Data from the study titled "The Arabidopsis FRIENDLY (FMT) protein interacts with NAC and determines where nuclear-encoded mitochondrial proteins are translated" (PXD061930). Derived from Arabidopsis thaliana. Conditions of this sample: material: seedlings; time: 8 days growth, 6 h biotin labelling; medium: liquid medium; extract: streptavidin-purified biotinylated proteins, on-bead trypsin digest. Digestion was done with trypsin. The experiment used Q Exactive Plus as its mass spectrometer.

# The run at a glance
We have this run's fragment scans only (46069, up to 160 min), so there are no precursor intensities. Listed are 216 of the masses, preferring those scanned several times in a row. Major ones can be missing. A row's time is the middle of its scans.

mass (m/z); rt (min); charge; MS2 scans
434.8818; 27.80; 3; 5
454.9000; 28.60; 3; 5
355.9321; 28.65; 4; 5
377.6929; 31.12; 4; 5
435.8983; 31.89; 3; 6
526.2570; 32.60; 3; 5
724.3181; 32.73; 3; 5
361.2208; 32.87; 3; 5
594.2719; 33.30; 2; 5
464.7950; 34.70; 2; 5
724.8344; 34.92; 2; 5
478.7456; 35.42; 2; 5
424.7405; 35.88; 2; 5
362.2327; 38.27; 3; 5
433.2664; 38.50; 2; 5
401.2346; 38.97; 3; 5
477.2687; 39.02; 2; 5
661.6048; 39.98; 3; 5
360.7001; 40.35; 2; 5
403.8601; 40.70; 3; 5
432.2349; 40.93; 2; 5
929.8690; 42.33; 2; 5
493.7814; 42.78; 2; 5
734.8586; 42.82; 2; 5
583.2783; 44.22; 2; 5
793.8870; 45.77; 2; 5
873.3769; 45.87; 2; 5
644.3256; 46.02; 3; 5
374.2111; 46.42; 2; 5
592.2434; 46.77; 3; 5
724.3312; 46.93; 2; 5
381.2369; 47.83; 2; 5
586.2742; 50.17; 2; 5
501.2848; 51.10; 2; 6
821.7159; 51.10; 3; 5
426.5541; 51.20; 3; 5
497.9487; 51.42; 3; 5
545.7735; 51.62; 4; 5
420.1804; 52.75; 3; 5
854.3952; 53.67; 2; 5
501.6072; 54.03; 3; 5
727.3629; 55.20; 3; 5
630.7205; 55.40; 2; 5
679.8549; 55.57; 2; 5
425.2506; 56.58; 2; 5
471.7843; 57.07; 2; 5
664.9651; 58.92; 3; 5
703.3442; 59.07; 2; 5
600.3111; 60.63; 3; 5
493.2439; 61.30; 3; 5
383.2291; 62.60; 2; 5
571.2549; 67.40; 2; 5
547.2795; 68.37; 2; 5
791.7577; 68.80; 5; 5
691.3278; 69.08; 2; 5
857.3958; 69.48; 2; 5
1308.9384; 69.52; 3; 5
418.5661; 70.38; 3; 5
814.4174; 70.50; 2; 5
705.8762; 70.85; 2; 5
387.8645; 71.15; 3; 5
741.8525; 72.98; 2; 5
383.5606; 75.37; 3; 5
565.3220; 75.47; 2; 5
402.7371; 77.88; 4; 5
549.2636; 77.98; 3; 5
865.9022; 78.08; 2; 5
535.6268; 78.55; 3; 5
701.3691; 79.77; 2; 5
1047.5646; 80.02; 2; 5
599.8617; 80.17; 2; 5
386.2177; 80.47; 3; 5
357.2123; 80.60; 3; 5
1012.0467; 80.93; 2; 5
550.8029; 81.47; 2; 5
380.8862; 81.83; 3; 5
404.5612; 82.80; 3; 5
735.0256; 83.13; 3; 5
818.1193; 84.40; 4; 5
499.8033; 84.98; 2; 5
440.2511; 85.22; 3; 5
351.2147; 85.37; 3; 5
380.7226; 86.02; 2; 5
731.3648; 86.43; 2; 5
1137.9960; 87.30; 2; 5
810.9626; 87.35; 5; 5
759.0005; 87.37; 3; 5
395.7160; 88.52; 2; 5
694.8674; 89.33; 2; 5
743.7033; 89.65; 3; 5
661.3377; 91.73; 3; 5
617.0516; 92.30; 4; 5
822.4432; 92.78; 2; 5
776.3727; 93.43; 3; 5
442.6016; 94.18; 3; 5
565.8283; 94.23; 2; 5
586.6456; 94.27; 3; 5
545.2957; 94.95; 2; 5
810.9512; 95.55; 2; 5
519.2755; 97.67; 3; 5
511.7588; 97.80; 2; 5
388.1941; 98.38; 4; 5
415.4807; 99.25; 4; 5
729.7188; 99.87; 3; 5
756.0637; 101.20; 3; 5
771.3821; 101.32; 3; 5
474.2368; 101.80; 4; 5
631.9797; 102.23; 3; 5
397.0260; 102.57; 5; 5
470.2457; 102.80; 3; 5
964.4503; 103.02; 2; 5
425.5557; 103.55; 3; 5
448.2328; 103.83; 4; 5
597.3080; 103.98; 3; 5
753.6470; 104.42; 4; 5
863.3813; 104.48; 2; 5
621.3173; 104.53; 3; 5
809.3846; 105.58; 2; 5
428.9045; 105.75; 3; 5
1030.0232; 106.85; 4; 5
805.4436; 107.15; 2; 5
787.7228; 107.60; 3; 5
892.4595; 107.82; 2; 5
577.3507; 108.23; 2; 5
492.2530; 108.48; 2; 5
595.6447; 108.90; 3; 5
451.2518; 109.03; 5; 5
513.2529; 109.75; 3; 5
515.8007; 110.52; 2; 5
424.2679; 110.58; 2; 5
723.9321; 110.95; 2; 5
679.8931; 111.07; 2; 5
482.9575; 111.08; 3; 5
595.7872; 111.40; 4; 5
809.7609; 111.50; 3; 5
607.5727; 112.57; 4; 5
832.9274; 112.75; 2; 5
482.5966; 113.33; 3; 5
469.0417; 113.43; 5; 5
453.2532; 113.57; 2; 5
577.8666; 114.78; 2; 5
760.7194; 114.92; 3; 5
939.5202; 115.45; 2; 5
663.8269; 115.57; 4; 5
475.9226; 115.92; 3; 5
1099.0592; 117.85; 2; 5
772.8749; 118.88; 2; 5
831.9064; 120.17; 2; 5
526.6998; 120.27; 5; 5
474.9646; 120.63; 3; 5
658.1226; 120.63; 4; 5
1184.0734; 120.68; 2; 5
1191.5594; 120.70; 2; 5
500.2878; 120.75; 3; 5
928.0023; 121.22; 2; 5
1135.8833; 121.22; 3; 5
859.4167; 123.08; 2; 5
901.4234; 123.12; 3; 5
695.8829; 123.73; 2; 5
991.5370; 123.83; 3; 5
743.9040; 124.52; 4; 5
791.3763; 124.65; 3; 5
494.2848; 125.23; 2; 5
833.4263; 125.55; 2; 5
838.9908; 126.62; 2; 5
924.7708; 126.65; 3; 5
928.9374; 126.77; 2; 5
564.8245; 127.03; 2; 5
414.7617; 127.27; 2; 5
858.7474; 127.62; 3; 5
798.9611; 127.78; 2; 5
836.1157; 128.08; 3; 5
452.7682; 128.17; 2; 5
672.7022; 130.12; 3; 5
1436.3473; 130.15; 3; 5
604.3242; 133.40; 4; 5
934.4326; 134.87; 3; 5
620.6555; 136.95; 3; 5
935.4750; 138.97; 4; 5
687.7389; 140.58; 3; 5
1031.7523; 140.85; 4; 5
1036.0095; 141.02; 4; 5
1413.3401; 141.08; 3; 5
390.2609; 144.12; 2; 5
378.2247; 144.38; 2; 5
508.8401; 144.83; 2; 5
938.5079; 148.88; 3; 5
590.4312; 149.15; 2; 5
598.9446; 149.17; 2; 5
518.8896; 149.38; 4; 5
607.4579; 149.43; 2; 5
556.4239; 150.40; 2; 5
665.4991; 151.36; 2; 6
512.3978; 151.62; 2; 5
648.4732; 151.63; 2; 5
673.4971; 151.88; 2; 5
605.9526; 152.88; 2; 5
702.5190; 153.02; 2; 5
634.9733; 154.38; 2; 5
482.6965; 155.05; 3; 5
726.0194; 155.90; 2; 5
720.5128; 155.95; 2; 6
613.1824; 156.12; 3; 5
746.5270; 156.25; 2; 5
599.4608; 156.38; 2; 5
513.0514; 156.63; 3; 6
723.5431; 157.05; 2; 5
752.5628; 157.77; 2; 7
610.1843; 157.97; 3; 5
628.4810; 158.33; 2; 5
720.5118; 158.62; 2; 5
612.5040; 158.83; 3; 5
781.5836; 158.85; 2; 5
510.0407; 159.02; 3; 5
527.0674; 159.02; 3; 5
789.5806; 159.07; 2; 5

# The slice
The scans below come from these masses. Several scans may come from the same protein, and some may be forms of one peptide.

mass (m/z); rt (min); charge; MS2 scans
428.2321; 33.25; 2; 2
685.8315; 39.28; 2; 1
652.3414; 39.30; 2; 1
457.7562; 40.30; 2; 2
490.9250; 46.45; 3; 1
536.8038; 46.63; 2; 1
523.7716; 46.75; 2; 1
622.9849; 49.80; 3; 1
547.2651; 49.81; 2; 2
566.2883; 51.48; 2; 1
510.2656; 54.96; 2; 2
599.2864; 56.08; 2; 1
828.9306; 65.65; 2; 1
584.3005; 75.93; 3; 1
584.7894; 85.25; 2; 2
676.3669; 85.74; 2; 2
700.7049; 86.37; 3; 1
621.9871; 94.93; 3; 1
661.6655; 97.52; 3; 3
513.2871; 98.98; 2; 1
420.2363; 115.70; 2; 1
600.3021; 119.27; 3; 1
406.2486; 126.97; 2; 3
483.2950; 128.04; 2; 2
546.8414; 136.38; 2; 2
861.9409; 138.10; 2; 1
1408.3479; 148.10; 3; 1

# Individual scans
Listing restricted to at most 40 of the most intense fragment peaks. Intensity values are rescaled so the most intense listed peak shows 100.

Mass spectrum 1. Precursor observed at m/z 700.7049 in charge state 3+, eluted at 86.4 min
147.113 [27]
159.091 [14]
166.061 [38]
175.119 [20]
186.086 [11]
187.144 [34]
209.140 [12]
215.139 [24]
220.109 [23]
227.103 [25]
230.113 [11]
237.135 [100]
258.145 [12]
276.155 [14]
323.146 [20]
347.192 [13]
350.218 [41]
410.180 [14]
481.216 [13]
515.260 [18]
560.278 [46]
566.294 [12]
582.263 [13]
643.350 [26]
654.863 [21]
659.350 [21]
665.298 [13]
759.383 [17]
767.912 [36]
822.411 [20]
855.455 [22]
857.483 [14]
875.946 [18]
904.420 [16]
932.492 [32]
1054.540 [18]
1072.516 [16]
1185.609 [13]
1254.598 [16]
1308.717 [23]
Annotation:
237.135,b2
350.218,b3
767.912,y13^2
932.492,y16^2
147.113,y1
227.103,int EP
1308.717,y11
855.455,y7
654.863,y11^2
875.946,y15^2
276.155,y2
566.294,b5
209.140,a2
258.145,y2-H2O
Ranking:
  VHISEPEPEVKHESLLEK - 0.90

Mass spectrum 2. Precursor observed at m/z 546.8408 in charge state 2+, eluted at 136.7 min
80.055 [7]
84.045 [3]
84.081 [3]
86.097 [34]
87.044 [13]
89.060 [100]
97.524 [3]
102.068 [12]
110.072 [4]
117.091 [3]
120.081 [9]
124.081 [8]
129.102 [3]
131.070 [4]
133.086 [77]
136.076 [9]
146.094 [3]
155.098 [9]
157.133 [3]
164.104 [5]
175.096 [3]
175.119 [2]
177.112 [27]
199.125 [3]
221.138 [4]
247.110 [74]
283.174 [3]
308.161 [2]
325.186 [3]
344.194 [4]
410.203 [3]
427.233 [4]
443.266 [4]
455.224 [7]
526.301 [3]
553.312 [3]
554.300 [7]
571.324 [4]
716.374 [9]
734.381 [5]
Annotation: none made
Ranking: unknown

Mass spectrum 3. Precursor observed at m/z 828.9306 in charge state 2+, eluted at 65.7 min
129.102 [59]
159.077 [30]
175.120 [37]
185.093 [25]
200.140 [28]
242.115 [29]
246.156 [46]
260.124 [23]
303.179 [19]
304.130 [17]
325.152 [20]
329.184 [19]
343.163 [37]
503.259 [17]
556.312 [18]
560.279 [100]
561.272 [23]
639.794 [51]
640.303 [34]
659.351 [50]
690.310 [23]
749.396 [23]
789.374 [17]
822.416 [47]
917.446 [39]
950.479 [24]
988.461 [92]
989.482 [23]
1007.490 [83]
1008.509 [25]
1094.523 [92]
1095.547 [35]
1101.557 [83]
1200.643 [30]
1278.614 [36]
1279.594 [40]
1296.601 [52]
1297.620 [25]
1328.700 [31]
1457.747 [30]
Annotation:
988.461,y8
1101.557,y9
917.446,y7
175.120,y1
1328.700,y11
1200.643,y10
1457.747,y12
200.140,b2
561.272,y4
690.310,y5
303.179,y2
329.184,b3
556.312,b5
789.374,y6
Ranking:
  AKEQVLAQVEEEQR - 0.99

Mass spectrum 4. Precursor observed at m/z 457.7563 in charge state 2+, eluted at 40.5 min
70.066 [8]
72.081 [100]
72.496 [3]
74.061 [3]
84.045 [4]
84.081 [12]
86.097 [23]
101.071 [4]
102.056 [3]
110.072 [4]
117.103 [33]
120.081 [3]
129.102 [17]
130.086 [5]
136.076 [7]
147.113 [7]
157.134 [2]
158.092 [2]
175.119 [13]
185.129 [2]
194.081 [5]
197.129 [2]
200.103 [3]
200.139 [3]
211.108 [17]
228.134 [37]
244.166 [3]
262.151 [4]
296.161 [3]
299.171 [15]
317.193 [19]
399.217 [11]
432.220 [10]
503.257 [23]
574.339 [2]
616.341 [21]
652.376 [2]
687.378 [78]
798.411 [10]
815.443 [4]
Annotation:
72.081,immonium V
687.378,y7
228.134,b2
503.257,y5
86.097,immonium L/I
616.341,y6
317.193,y3
211.108,b2-NH3
299.171,b3
175.119,y1
399.217,y8-H2O^2
432.220,y4
798.411,y8-NH3
84.045,immonium Q-NH3
815.443,y8
101.071,immonium Q
200.139,a2
200.103,int QA
185.129,int AI
158.092,y1-NH3
157.134,int AI-CO
Ranking:
  VQAIADAAR - 0.99

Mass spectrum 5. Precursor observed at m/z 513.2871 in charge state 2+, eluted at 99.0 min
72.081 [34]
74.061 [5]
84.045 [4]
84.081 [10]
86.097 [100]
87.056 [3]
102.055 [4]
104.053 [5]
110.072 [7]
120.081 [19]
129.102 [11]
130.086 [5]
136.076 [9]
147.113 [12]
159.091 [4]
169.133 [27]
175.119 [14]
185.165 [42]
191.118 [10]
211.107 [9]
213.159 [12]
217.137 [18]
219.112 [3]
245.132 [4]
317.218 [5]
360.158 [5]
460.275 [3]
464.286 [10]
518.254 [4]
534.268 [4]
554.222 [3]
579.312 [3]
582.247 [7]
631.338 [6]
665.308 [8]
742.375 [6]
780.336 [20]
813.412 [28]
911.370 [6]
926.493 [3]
Annotation:
86.097,immonium L/I
185.165,a2
72.081,immonium V
813.412,y7
120.081,immonium F
147.113,y1
213.159,b2
129.102,y1-H2O
84.081,immonium K-NH3
464.286,y4
136.076,immonium Y
742.375,y6
130.086,y1-NH3
317.218,y3
926.493,y8
579.312,y5
Ranking:
  VIAYDFGIK - 0.99
Further peaks fit a co-eluting peptide: LMDMLMDR/2 at m/z 512.74, with y1 175.119, b2 245.132, b3 360.158, y4 534.268, y5 665.308, y6 780.336

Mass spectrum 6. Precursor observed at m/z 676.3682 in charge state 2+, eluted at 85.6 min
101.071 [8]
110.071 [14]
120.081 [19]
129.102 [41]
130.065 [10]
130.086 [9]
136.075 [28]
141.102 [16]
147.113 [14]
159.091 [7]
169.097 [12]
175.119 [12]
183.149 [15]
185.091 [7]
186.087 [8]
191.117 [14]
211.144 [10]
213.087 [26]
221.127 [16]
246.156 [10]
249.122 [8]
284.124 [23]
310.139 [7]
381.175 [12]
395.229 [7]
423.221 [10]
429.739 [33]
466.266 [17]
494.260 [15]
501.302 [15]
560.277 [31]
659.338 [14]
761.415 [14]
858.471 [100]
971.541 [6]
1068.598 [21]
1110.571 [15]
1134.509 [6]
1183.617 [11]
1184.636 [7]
Annotation:
858.471,y8
129.102,y1-H2O
429.739,y8^2
136.075,immonium Y
213.087,int PD
284.124,b3
1068.598,y10
466.266,a5
141.102,a2
494.260,b5
183.149,int PL-CO
501.302,y5
147.113,y1
761.415,y7
169.097,b2
381.175,b4
211.144,int PL
423.221,int PDPL
130.086,y1-NH3
310.139,int PDP
185.091,int PD-CO
Ranking:
  APDPLPPYPASVK - 0.99

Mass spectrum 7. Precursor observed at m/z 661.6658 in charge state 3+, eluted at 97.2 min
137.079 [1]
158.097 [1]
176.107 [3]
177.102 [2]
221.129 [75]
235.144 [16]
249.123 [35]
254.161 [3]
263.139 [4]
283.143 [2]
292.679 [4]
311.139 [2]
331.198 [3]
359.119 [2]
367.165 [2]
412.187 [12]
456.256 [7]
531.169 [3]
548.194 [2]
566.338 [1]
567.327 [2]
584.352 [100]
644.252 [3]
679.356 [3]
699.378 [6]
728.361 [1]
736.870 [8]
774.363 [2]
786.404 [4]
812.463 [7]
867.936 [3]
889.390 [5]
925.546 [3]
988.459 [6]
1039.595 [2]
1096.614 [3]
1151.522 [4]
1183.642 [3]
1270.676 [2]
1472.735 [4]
Annotation: none made
Ranking: no peptide assigned

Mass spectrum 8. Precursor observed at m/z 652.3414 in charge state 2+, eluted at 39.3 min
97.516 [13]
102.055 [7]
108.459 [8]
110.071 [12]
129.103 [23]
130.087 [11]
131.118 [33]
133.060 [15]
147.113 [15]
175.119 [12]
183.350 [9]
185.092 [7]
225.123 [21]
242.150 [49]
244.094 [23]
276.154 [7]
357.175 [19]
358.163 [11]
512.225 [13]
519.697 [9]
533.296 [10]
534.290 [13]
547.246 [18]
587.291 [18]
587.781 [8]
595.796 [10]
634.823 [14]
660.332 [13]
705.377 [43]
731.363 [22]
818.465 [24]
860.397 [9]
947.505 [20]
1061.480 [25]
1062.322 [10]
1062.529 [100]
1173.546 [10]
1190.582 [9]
Annotation:
1062.529,y9
242.150,b2
705.377,y6
818.465,y7
129.103,y1-H2O
225.123,b2-NH3
947.505,y8
357.175,b3
587.291,y10-NH3^2
147.113,y1
358.163,int DEI
130.087,y1-NH3
1173.546,y10-NH3
533.296,y4
595.796,y10^2
1190.582,y10
102.055,immonium E
276.154,y2
Ranking:
  LQDEITAEKEK - 0.99
Further peaks fit a co-eluting peptide: DQSNEAIEQDR/2 at m/z 652.79, with y1 175.119, b2 244.094, y4 547.246, y5 660.332, y6 731.363, y9 1061.480

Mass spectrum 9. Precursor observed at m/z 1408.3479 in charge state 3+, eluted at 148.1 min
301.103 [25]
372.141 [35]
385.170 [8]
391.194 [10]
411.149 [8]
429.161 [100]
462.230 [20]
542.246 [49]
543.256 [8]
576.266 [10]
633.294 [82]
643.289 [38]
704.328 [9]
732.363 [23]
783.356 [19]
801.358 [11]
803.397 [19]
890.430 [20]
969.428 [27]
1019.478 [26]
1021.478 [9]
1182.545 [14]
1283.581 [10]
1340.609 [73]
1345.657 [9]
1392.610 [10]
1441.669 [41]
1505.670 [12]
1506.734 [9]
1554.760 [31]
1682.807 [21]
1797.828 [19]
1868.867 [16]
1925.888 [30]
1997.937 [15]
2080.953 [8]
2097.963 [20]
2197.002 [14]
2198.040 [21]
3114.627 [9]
Annotation: none made
Ranking: no peptide assigned

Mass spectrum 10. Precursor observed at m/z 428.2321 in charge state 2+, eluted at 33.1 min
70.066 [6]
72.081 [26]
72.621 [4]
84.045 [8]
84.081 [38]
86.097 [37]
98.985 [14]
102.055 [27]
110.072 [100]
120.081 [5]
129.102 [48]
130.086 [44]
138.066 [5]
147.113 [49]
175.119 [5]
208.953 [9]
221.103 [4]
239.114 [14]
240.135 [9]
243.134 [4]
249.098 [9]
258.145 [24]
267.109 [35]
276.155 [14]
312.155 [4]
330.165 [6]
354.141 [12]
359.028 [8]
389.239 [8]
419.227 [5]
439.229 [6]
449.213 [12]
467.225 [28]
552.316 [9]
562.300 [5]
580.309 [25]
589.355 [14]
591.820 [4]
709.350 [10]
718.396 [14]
Annotation:
110.072,immonium H
147.113,y1
129.102,y1-H2O
130.086,y1-NH3
84.081,immonium K-NH3
86.097,immonium L/I
267.109,b2
467.225,b4
102.055,immonium E
580.309,b5
258.145,y2-H2O
589.355,y5
276.155,y2
718.396,y6
239.114,a2
449.213,b4-H2O
354.141,b3
709.350,b6
249.098,b2-H2O
552.316,a5
389.239,y3
84.045,immonium E-H2O
330.165,int ESL
439.229,a4
562.300,b5-H2O
419.227,precursor-H2O^2
243.134,int LE
312.155,int ESL-H2O
Ranking:
  HESLLEK - 0.99

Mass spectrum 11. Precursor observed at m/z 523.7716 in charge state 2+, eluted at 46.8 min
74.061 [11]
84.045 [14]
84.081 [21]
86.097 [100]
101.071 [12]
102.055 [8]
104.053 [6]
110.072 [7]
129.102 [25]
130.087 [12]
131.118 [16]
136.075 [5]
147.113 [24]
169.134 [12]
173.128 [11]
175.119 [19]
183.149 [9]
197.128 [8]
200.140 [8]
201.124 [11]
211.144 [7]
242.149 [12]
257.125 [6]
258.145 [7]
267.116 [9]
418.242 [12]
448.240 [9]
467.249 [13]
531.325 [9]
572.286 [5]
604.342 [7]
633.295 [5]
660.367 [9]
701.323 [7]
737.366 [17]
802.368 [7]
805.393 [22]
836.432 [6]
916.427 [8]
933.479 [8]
Compared with scan 8, this peptide measures about 257.14 Da lighter. Shared peaks include scan 8's b2 and y1. Shifted by that mass: scan 8's y6 to 448.240 (y4 here), y9 to 805.393 (y7 here).
Annotation:
86.097,immonium L/I
129.102,y1-H2O
147.113,y1
805.393,y7
84.081,immonium K-NH3
84.045,immonium E-H2O
130.087,y1-NH3
101.071,immonium Q
242.149,b2
74.061,immonium T
448.240,y4
916.427,y8-NH3
102.055,immonium E
258.145,y2-H2O
Ranking:
  LQDEITAEK - 0.90

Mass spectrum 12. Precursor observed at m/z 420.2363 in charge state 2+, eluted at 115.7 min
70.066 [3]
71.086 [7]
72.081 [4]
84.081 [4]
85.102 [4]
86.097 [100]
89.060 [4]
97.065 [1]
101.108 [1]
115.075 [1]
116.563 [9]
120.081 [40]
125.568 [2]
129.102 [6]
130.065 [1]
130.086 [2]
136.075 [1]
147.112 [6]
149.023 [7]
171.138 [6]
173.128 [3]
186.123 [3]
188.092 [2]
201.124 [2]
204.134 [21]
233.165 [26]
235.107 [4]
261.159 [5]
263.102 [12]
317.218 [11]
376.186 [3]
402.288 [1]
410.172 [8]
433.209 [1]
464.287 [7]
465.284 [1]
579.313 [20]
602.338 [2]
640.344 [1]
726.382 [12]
Annotation:
86.097,immonium L/I
120.081,immonium F
233.165,a2
204.134,y2
579.313,y5
263.102,int FD
726.382,y6
317.218,y3
410.172,int FDF
464.287,y4
129.102,y1-H2O
147.112,y1
261.159,b2
84.081,immonium K-NH3
235.107,int FD-CO
376.186,b3
186.123,y2-H2O
130.086,y1-NH3
433.209,int DFLG
101.108,immonium K
Ranking:
  LFDFLGK - 0.99

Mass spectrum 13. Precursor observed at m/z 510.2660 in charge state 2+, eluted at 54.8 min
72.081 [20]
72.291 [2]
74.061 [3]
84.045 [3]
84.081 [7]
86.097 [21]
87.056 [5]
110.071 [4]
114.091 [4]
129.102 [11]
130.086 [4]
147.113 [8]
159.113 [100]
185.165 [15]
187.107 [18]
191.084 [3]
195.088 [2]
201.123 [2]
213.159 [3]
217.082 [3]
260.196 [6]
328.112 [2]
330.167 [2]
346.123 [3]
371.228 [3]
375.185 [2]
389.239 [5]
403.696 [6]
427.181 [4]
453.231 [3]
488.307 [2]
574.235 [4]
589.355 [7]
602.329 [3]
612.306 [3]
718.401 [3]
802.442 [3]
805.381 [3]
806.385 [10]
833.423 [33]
Annotation:
159.113,a2
833.423,y7
86.097,immonium L/I
72.081,immonium V
187.107,b2
129.102,y1-H2O
147.113,y1
84.081,immonium K-NH3
589.355,y5
260.196,y2
389.239,y3
130.086,y1-NH3
371.228,y3-H2O
718.401,y6
217.082,int SE
84.045,immonium E-H2O
330.167,int ELS
201.123,int LS
Ranking:
  VSDELSELK - 0.95

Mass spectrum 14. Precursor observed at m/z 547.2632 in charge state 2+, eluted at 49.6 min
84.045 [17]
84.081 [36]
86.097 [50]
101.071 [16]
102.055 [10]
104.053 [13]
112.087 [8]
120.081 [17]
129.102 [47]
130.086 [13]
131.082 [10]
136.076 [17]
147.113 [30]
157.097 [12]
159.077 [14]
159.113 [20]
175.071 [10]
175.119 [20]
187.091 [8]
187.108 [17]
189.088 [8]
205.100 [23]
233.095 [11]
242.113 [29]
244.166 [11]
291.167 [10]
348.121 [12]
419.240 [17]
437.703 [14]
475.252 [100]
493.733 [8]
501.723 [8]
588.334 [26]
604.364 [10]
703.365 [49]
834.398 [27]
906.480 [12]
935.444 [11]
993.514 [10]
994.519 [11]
Annotation:
475.252,y5
86.097,immonium L/I
703.365,y7
129.102,y1-H2O
84.081,immonium K-NH3
147.113,y1
242.113,b3-H2O
834.398,y8
588.334,y6
205.100,int TM-CO
187.108,y2-NH3
159.077,b2
104.053,immonium M
130.086,y1-NH3
348.121,int TMD
233.095,int TM
935.444,y9
131.082,a2
291.167,y3
175.071,int SS
189.088,int ST
Ranking:
  ASTMDIPSSGK - 0.99

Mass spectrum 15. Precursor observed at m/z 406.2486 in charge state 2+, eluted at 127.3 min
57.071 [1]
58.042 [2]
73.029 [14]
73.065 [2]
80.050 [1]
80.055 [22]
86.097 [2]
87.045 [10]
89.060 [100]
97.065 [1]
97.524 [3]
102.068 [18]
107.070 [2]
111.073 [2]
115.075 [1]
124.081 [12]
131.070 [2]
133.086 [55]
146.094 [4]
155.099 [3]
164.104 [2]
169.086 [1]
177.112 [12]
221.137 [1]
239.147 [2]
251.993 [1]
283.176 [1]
Annotation: none made
Ranking: not identified

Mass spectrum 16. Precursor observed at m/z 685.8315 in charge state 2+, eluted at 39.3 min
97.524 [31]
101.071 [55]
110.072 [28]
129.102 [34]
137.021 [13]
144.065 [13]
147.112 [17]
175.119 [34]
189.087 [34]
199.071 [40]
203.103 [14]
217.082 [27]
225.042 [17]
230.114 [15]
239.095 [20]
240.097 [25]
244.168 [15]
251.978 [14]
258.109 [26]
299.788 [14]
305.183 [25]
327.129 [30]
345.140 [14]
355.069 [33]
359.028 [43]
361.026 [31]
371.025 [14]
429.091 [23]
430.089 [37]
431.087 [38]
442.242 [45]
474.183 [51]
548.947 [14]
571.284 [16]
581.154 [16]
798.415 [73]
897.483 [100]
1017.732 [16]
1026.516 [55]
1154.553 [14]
Annotation:
897.483,y8
798.415,y7
1026.516,y9
101.071,immonium Q
474.183,b4
442.242,y4
199.071,b2-H2O
189.087,a2
129.102,y1-H2O
327.129,b3-H2O
110.072,immonium H
217.082,b2
258.109,int QE
305.183,y3
240.097,int QE-H2O
147.112,y1
571.284,y5
230.114,int TQ
345.140,b3
Ranking:
  DTQEVNLEHGTK - 0.99

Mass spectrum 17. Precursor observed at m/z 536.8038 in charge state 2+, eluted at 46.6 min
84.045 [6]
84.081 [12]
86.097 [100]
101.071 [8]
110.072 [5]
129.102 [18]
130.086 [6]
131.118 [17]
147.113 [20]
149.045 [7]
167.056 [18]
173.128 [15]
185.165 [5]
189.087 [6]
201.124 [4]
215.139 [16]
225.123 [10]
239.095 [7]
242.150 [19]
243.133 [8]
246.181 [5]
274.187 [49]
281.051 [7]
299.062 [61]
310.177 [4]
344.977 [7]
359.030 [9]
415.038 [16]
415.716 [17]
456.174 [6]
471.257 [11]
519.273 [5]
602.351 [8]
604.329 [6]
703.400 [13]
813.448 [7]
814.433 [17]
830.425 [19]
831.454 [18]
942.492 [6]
Annotation:
86.097,immonium L/I
147.113,y1
242.150,b2
831.454,y8
129.102,y1-H2O
814.433,y8-NH3
703.400,y7
84.081,immonium K-NH3
471.257,b4
225.123,b2-NH3
101.071,immonium Q
602.351,y6
813.448,y8-H2O
84.045,immonium Q-NH3
942.492,y9-NH3
130.086,y1-NH3
246.181,y2
Ranking:
  IQQTGADIVK - 0.99

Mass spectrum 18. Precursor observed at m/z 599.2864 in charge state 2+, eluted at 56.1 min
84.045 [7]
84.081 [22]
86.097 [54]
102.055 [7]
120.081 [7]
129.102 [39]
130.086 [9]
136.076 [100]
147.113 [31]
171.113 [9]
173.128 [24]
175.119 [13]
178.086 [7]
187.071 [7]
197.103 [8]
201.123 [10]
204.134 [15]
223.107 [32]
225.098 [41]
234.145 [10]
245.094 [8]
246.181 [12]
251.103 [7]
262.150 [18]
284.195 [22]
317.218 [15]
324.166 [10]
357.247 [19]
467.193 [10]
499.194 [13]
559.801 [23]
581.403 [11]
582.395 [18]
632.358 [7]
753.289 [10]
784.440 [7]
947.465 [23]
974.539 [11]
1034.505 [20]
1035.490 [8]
Annotation:
136.076,immonium Y
86.097,immonium L/I
129.102,y1-H2O
223.107,a2
147.113,y1
947.465,y9
84.081,immonium K-NH3
1034.505,y10
246.181,y2
130.086,y1-NH3
251.103,b2
632.358,y6
187.071,int GE
84.045,immonium E-H2O
102.055,immonium E
Ranking:
  YSGEEGTIDVK - 0.99

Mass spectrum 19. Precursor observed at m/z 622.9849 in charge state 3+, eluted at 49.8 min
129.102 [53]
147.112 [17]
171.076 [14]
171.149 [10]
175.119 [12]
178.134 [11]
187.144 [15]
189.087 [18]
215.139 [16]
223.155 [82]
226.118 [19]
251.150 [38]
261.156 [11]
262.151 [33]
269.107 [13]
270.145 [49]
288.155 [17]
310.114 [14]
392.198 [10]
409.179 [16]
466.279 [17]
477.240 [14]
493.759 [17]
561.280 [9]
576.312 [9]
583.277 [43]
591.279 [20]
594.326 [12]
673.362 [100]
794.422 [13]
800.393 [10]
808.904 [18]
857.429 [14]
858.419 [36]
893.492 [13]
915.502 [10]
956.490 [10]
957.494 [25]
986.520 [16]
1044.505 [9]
Annotation: none made
Ranking: none found

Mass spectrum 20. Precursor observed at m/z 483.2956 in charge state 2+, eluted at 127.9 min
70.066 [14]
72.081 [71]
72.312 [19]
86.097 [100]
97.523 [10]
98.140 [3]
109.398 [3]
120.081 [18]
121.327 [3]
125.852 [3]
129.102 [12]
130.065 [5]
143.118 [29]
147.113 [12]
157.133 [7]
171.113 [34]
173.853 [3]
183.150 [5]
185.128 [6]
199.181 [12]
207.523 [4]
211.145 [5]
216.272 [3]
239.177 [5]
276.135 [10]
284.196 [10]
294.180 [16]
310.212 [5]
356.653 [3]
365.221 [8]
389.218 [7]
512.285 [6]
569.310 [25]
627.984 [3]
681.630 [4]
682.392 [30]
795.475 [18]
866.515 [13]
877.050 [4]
Annotation:
86.097,immonium L/I
72.081,immonium V
171.113,b2
682.392,y6
143.118,a2
569.310,y5
795.475,y7
120.081,immonium F
294.180,y2
866.515,y8
129.102,y1-H2O
147.113,y1
276.135,int GFA
284.196,b3
365.221,y3
389.218,int LGFA
157.133,int AI-CO
512.285,y4
185.128,int AI
Ranking:
  VAILGFAFK - 0.99

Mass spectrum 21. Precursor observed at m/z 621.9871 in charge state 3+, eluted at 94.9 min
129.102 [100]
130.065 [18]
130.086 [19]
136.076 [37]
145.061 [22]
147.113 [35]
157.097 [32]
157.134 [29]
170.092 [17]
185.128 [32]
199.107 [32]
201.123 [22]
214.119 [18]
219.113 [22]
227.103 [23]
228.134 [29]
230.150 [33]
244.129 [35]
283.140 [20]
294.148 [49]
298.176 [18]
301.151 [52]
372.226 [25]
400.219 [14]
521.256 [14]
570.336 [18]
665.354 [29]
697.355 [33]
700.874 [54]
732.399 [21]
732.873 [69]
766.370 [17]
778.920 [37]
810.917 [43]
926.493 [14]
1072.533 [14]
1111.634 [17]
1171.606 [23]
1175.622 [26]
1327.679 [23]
Annotation:
129.102,y1-H2O
732.873,y13^2
700.874,y13-CH4SO^2
301.151,b4
294.148,y2
810.917,y15^2
778.920,y15-CH4SO^2
147.113,y1
244.129,b3
230.150,y2-CH4SO
697.355,y12^2
665.354,y12-CH4SO^2
228.134,int GVA
1175.622,y10
372.226,a5
145.061,b2
732.399,y6
283.140,b4-H2O
130.086,y1-NH3
214.119,int GVG
1111.634,y10-CH4SO
400.219,b5
Ranking:
  SGVGVASMGVMRPELVM(ox)K - 0.99

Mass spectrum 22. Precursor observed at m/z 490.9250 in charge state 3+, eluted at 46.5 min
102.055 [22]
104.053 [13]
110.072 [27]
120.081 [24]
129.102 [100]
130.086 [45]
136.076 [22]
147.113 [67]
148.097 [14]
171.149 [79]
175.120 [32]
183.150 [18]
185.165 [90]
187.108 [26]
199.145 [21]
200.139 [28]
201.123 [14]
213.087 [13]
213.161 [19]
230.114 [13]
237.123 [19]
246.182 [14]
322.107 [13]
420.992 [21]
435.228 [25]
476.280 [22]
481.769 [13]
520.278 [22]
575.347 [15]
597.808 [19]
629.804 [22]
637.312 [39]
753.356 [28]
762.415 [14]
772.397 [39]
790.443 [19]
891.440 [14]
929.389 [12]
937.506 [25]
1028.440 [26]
Annotation:
129.102,y1-H2O
185.165,a2
147.113,y1
130.086,y1-NH3
937.506,y8
120.081,immonium F
476.280,y4
629.804,y11^2
790.443,y7
213.161,b2
597.808,y11-CH4SO^2
575.347,y5
322.107,int SSM(ox)
104.053,immonium M
Ranking:
  IVSSM(ox)FNTVSNKK - 0.99

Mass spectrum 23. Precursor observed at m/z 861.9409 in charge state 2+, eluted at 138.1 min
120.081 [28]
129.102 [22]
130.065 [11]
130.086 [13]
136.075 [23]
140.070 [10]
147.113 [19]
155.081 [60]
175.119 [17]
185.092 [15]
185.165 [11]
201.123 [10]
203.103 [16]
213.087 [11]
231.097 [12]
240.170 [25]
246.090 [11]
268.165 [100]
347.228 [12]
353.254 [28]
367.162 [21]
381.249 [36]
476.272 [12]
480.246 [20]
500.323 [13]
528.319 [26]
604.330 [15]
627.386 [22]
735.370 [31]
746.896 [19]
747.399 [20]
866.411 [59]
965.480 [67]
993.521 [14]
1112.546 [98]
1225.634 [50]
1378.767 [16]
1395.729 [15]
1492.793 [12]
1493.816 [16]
Annotation:
268.165,int PGL
1112.546,y9
965.480,y8
155.081,int PG
866.411,y7
1225.634,y10
381.249,int PGLL
735.370,y6
120.081,immonium F
528.319,int PGLLF
627.386,int PGLLFV
129.102,y1-H2O
367.162,b4-H2O
480.246,b5-H2O
747.399,y13^2 iso1
746.896,y13^2
147.113,y1
203.103,a2
1395.729,y12
604.330,y5
130.086,y1-NH3
347.228,y3
231.097,b2
1492.793,y13
476.272,y4
213.087,b2-H2O
201.123,int SL
Ranking:
  ETPGLLFVMMQESLK - 0.99

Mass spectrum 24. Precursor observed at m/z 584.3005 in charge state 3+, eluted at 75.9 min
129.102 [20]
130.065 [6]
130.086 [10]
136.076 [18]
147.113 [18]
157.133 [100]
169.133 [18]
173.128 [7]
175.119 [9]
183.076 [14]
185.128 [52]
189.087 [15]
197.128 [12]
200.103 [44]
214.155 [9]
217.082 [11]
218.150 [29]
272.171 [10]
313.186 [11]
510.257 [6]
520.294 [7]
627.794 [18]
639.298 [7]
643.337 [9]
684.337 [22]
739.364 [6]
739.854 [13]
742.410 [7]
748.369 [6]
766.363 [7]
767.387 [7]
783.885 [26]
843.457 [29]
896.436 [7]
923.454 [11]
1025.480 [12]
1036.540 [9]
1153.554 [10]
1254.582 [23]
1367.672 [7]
Annotation:
157.133,a2
185.128,b2
200.103,int AQ
218.150,y2
783.885,y13^2
1254.582,y10
684.337,y11^2
129.102,y1-H2O
627.794,y10^2
136.076,immonium Y
147.113,y1
739.854,y12-NH3^2
1025.480,y8
313.186,int LAQ
130.086,y1-NH3
896.436,y7
1367.672,y11
767.387,y6
639.298,y5
748.369,y12^2
739.364,y12-H2O^2
510.257,y4
Ranking:
  ALAQITQEEKEYEAK - 0.99

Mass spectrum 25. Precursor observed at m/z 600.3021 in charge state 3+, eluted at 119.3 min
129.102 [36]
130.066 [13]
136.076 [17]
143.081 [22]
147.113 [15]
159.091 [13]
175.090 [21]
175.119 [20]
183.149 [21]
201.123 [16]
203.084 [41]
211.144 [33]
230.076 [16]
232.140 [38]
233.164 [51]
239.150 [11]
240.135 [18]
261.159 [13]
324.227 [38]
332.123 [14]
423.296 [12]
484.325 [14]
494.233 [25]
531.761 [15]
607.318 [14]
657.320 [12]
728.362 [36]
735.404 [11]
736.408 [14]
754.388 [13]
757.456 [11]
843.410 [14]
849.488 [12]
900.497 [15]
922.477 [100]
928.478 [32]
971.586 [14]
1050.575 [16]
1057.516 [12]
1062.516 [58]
Annotation:
922.477,y8
233.164,a2
232.140,y2
494.233,y4
175.119,y1
1050.575,y9
607.318,y5
843.410,y14^2
754.388,y6
261.159,b2
Ranking:
  IFDNMQKPAFIFDGR - 0.99
Further peaks fit a co-eluting peptide: AAESLADFFTK/2 at m/z 600.30, with b2 143.081, y1 147.113, y5 657.320, y6 728.362, y8 928.478, y9 1057.516

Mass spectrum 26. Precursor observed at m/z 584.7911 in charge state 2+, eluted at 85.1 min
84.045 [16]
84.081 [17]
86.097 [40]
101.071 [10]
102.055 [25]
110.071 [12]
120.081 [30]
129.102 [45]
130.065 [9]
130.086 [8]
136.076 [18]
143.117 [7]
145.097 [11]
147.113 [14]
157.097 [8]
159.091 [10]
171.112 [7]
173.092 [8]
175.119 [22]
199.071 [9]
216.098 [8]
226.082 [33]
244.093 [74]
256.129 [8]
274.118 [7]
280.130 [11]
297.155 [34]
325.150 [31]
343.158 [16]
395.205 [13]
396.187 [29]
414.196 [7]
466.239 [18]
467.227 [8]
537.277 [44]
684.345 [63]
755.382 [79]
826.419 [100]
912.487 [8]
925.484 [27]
Annotation:
826.419,y8
755.382,y7
244.093,b2
684.345,y6
537.277,y5
226.082,b2-H2O
325.150,b3-H2O
120.081,immonium F
396.187,b4-H2O
925.484,y9
102.055,a1
175.119,y1
466.239,y4
136.076,immonium Y
343.158,b3
84.045,immonium E-H2O
395.205,y3
467.227,b5-H2O
216.098,a2
171.112,int VA
414.196,b4
143.117,int VA-CO
Ranking:
  ENVAAFAAGYR - 0.99

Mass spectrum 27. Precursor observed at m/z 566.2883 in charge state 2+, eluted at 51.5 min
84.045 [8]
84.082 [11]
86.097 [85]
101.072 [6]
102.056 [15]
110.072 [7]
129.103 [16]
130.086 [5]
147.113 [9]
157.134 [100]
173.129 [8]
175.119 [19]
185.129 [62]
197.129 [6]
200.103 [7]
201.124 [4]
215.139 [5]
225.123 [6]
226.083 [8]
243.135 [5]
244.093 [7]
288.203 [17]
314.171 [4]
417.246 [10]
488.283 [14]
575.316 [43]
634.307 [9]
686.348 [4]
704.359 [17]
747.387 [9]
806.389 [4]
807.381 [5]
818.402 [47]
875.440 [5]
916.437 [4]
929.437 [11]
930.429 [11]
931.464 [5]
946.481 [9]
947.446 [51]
Annotation:
157.134,a2
86.097,immonium L/I
185.129,b2
947.446,y8
818.402,y7
575.316,y5
175.119,y1
704.359,y6
288.203,y2
102.056,immonium E
488.283,y4
929.437,y8-H2O
417.246,y3
226.083,int EN-H2O
84.045,immonium E-H2O
244.093,int EN
225.123,int LE-H2O
215.139,int LE-CO
243.135,int LE
314.171,b3
686.348,y6-H2O
Ranking:
  ALENESAEIR - 0.99

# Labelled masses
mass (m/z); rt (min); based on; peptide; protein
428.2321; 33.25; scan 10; HESLLEK; ERD14
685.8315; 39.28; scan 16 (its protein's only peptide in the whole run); DTQEVNLEHGTK; ECT1 (rests on one peptide)
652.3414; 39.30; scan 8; LQDEITAEKEK; PIR1
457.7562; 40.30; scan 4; VQAIADAAR; AT5G66420 protein (Q9FJZ7)
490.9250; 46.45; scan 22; IVSSM(ox)FNTVSNKK; UGD4 (or a close relative)
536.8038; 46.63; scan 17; IQQTGADIVK; EMB3004
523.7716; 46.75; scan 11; LQDEITAEK; PIR1
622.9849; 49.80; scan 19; unknown; -
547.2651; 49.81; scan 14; ASTMDIPSSGK; PIR1
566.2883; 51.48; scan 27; ALENESAEIR; PIR1
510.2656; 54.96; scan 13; VSDELSELK; PIR1
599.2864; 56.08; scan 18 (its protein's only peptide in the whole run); YSGEEGTIDVK; CYP71A16 (rests on one peptide)
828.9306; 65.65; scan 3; AKEQVLAQVEEEQR; PIR1
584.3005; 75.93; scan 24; ALAQITQEEKEYEAK; PIR1
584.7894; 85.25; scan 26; ENVAAFAAGYR; PIR1
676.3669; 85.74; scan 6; APDPLPPYPASVK; CNX1
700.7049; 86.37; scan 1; VHISEPEPEVKHESLLEK; ERD14
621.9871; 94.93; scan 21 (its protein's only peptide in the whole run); SGVGVASMGVMRPELVM(ox)K; VHA-c2 (or a close relative) (rests on one peptide)
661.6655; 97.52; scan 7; unknown; -
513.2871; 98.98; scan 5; VIAYDFGIK; CARA
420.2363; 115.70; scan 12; LFDFLGK; ERD14 (or a close relative)
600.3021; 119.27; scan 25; IFDNMQKPAFIFDGR; UGD4
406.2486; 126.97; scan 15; unknown; -
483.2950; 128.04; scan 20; VAILGFAFK; UGD4
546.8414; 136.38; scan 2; unknown; -
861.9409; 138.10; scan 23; ETPGLLFVMMQESLK; CNX1
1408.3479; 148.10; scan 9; unknown; -

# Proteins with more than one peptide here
- Scans 1, 10 and 12: 3 peptides of Dehydrin ERD14 (ERD14, P42763). These scans cover residues 30-36 and 56-73 of its 185 residues. 1 of the peptides could also come from a close relative.
- Scans 3, 8, 11, 13, 14, 24, 26 and 27: 8 peptides of RING/U-box superfamily protein (PIR1, Q8L7B1). These scans cover residues 227-237, 316-326, 430-438, 488-497, 538-548, 555-569 and 576-589 of its 738 residues.
- Scans 6 and 23: 2 peptides of Molybdopterin biosynthesis protein CNX1 (CNX1, Q39054). These scans cover residues 54-66 and 561-575 of its 670 residues.
- Scans 20, 22 and 25: 3 peptides of UDP-glucose 6-dehydrogenase 4 (UGD4, Q9FM01). These scans cover residues 314-335 and 433-447 of its 480 residues. 1 of the peptides could also come from a close relative.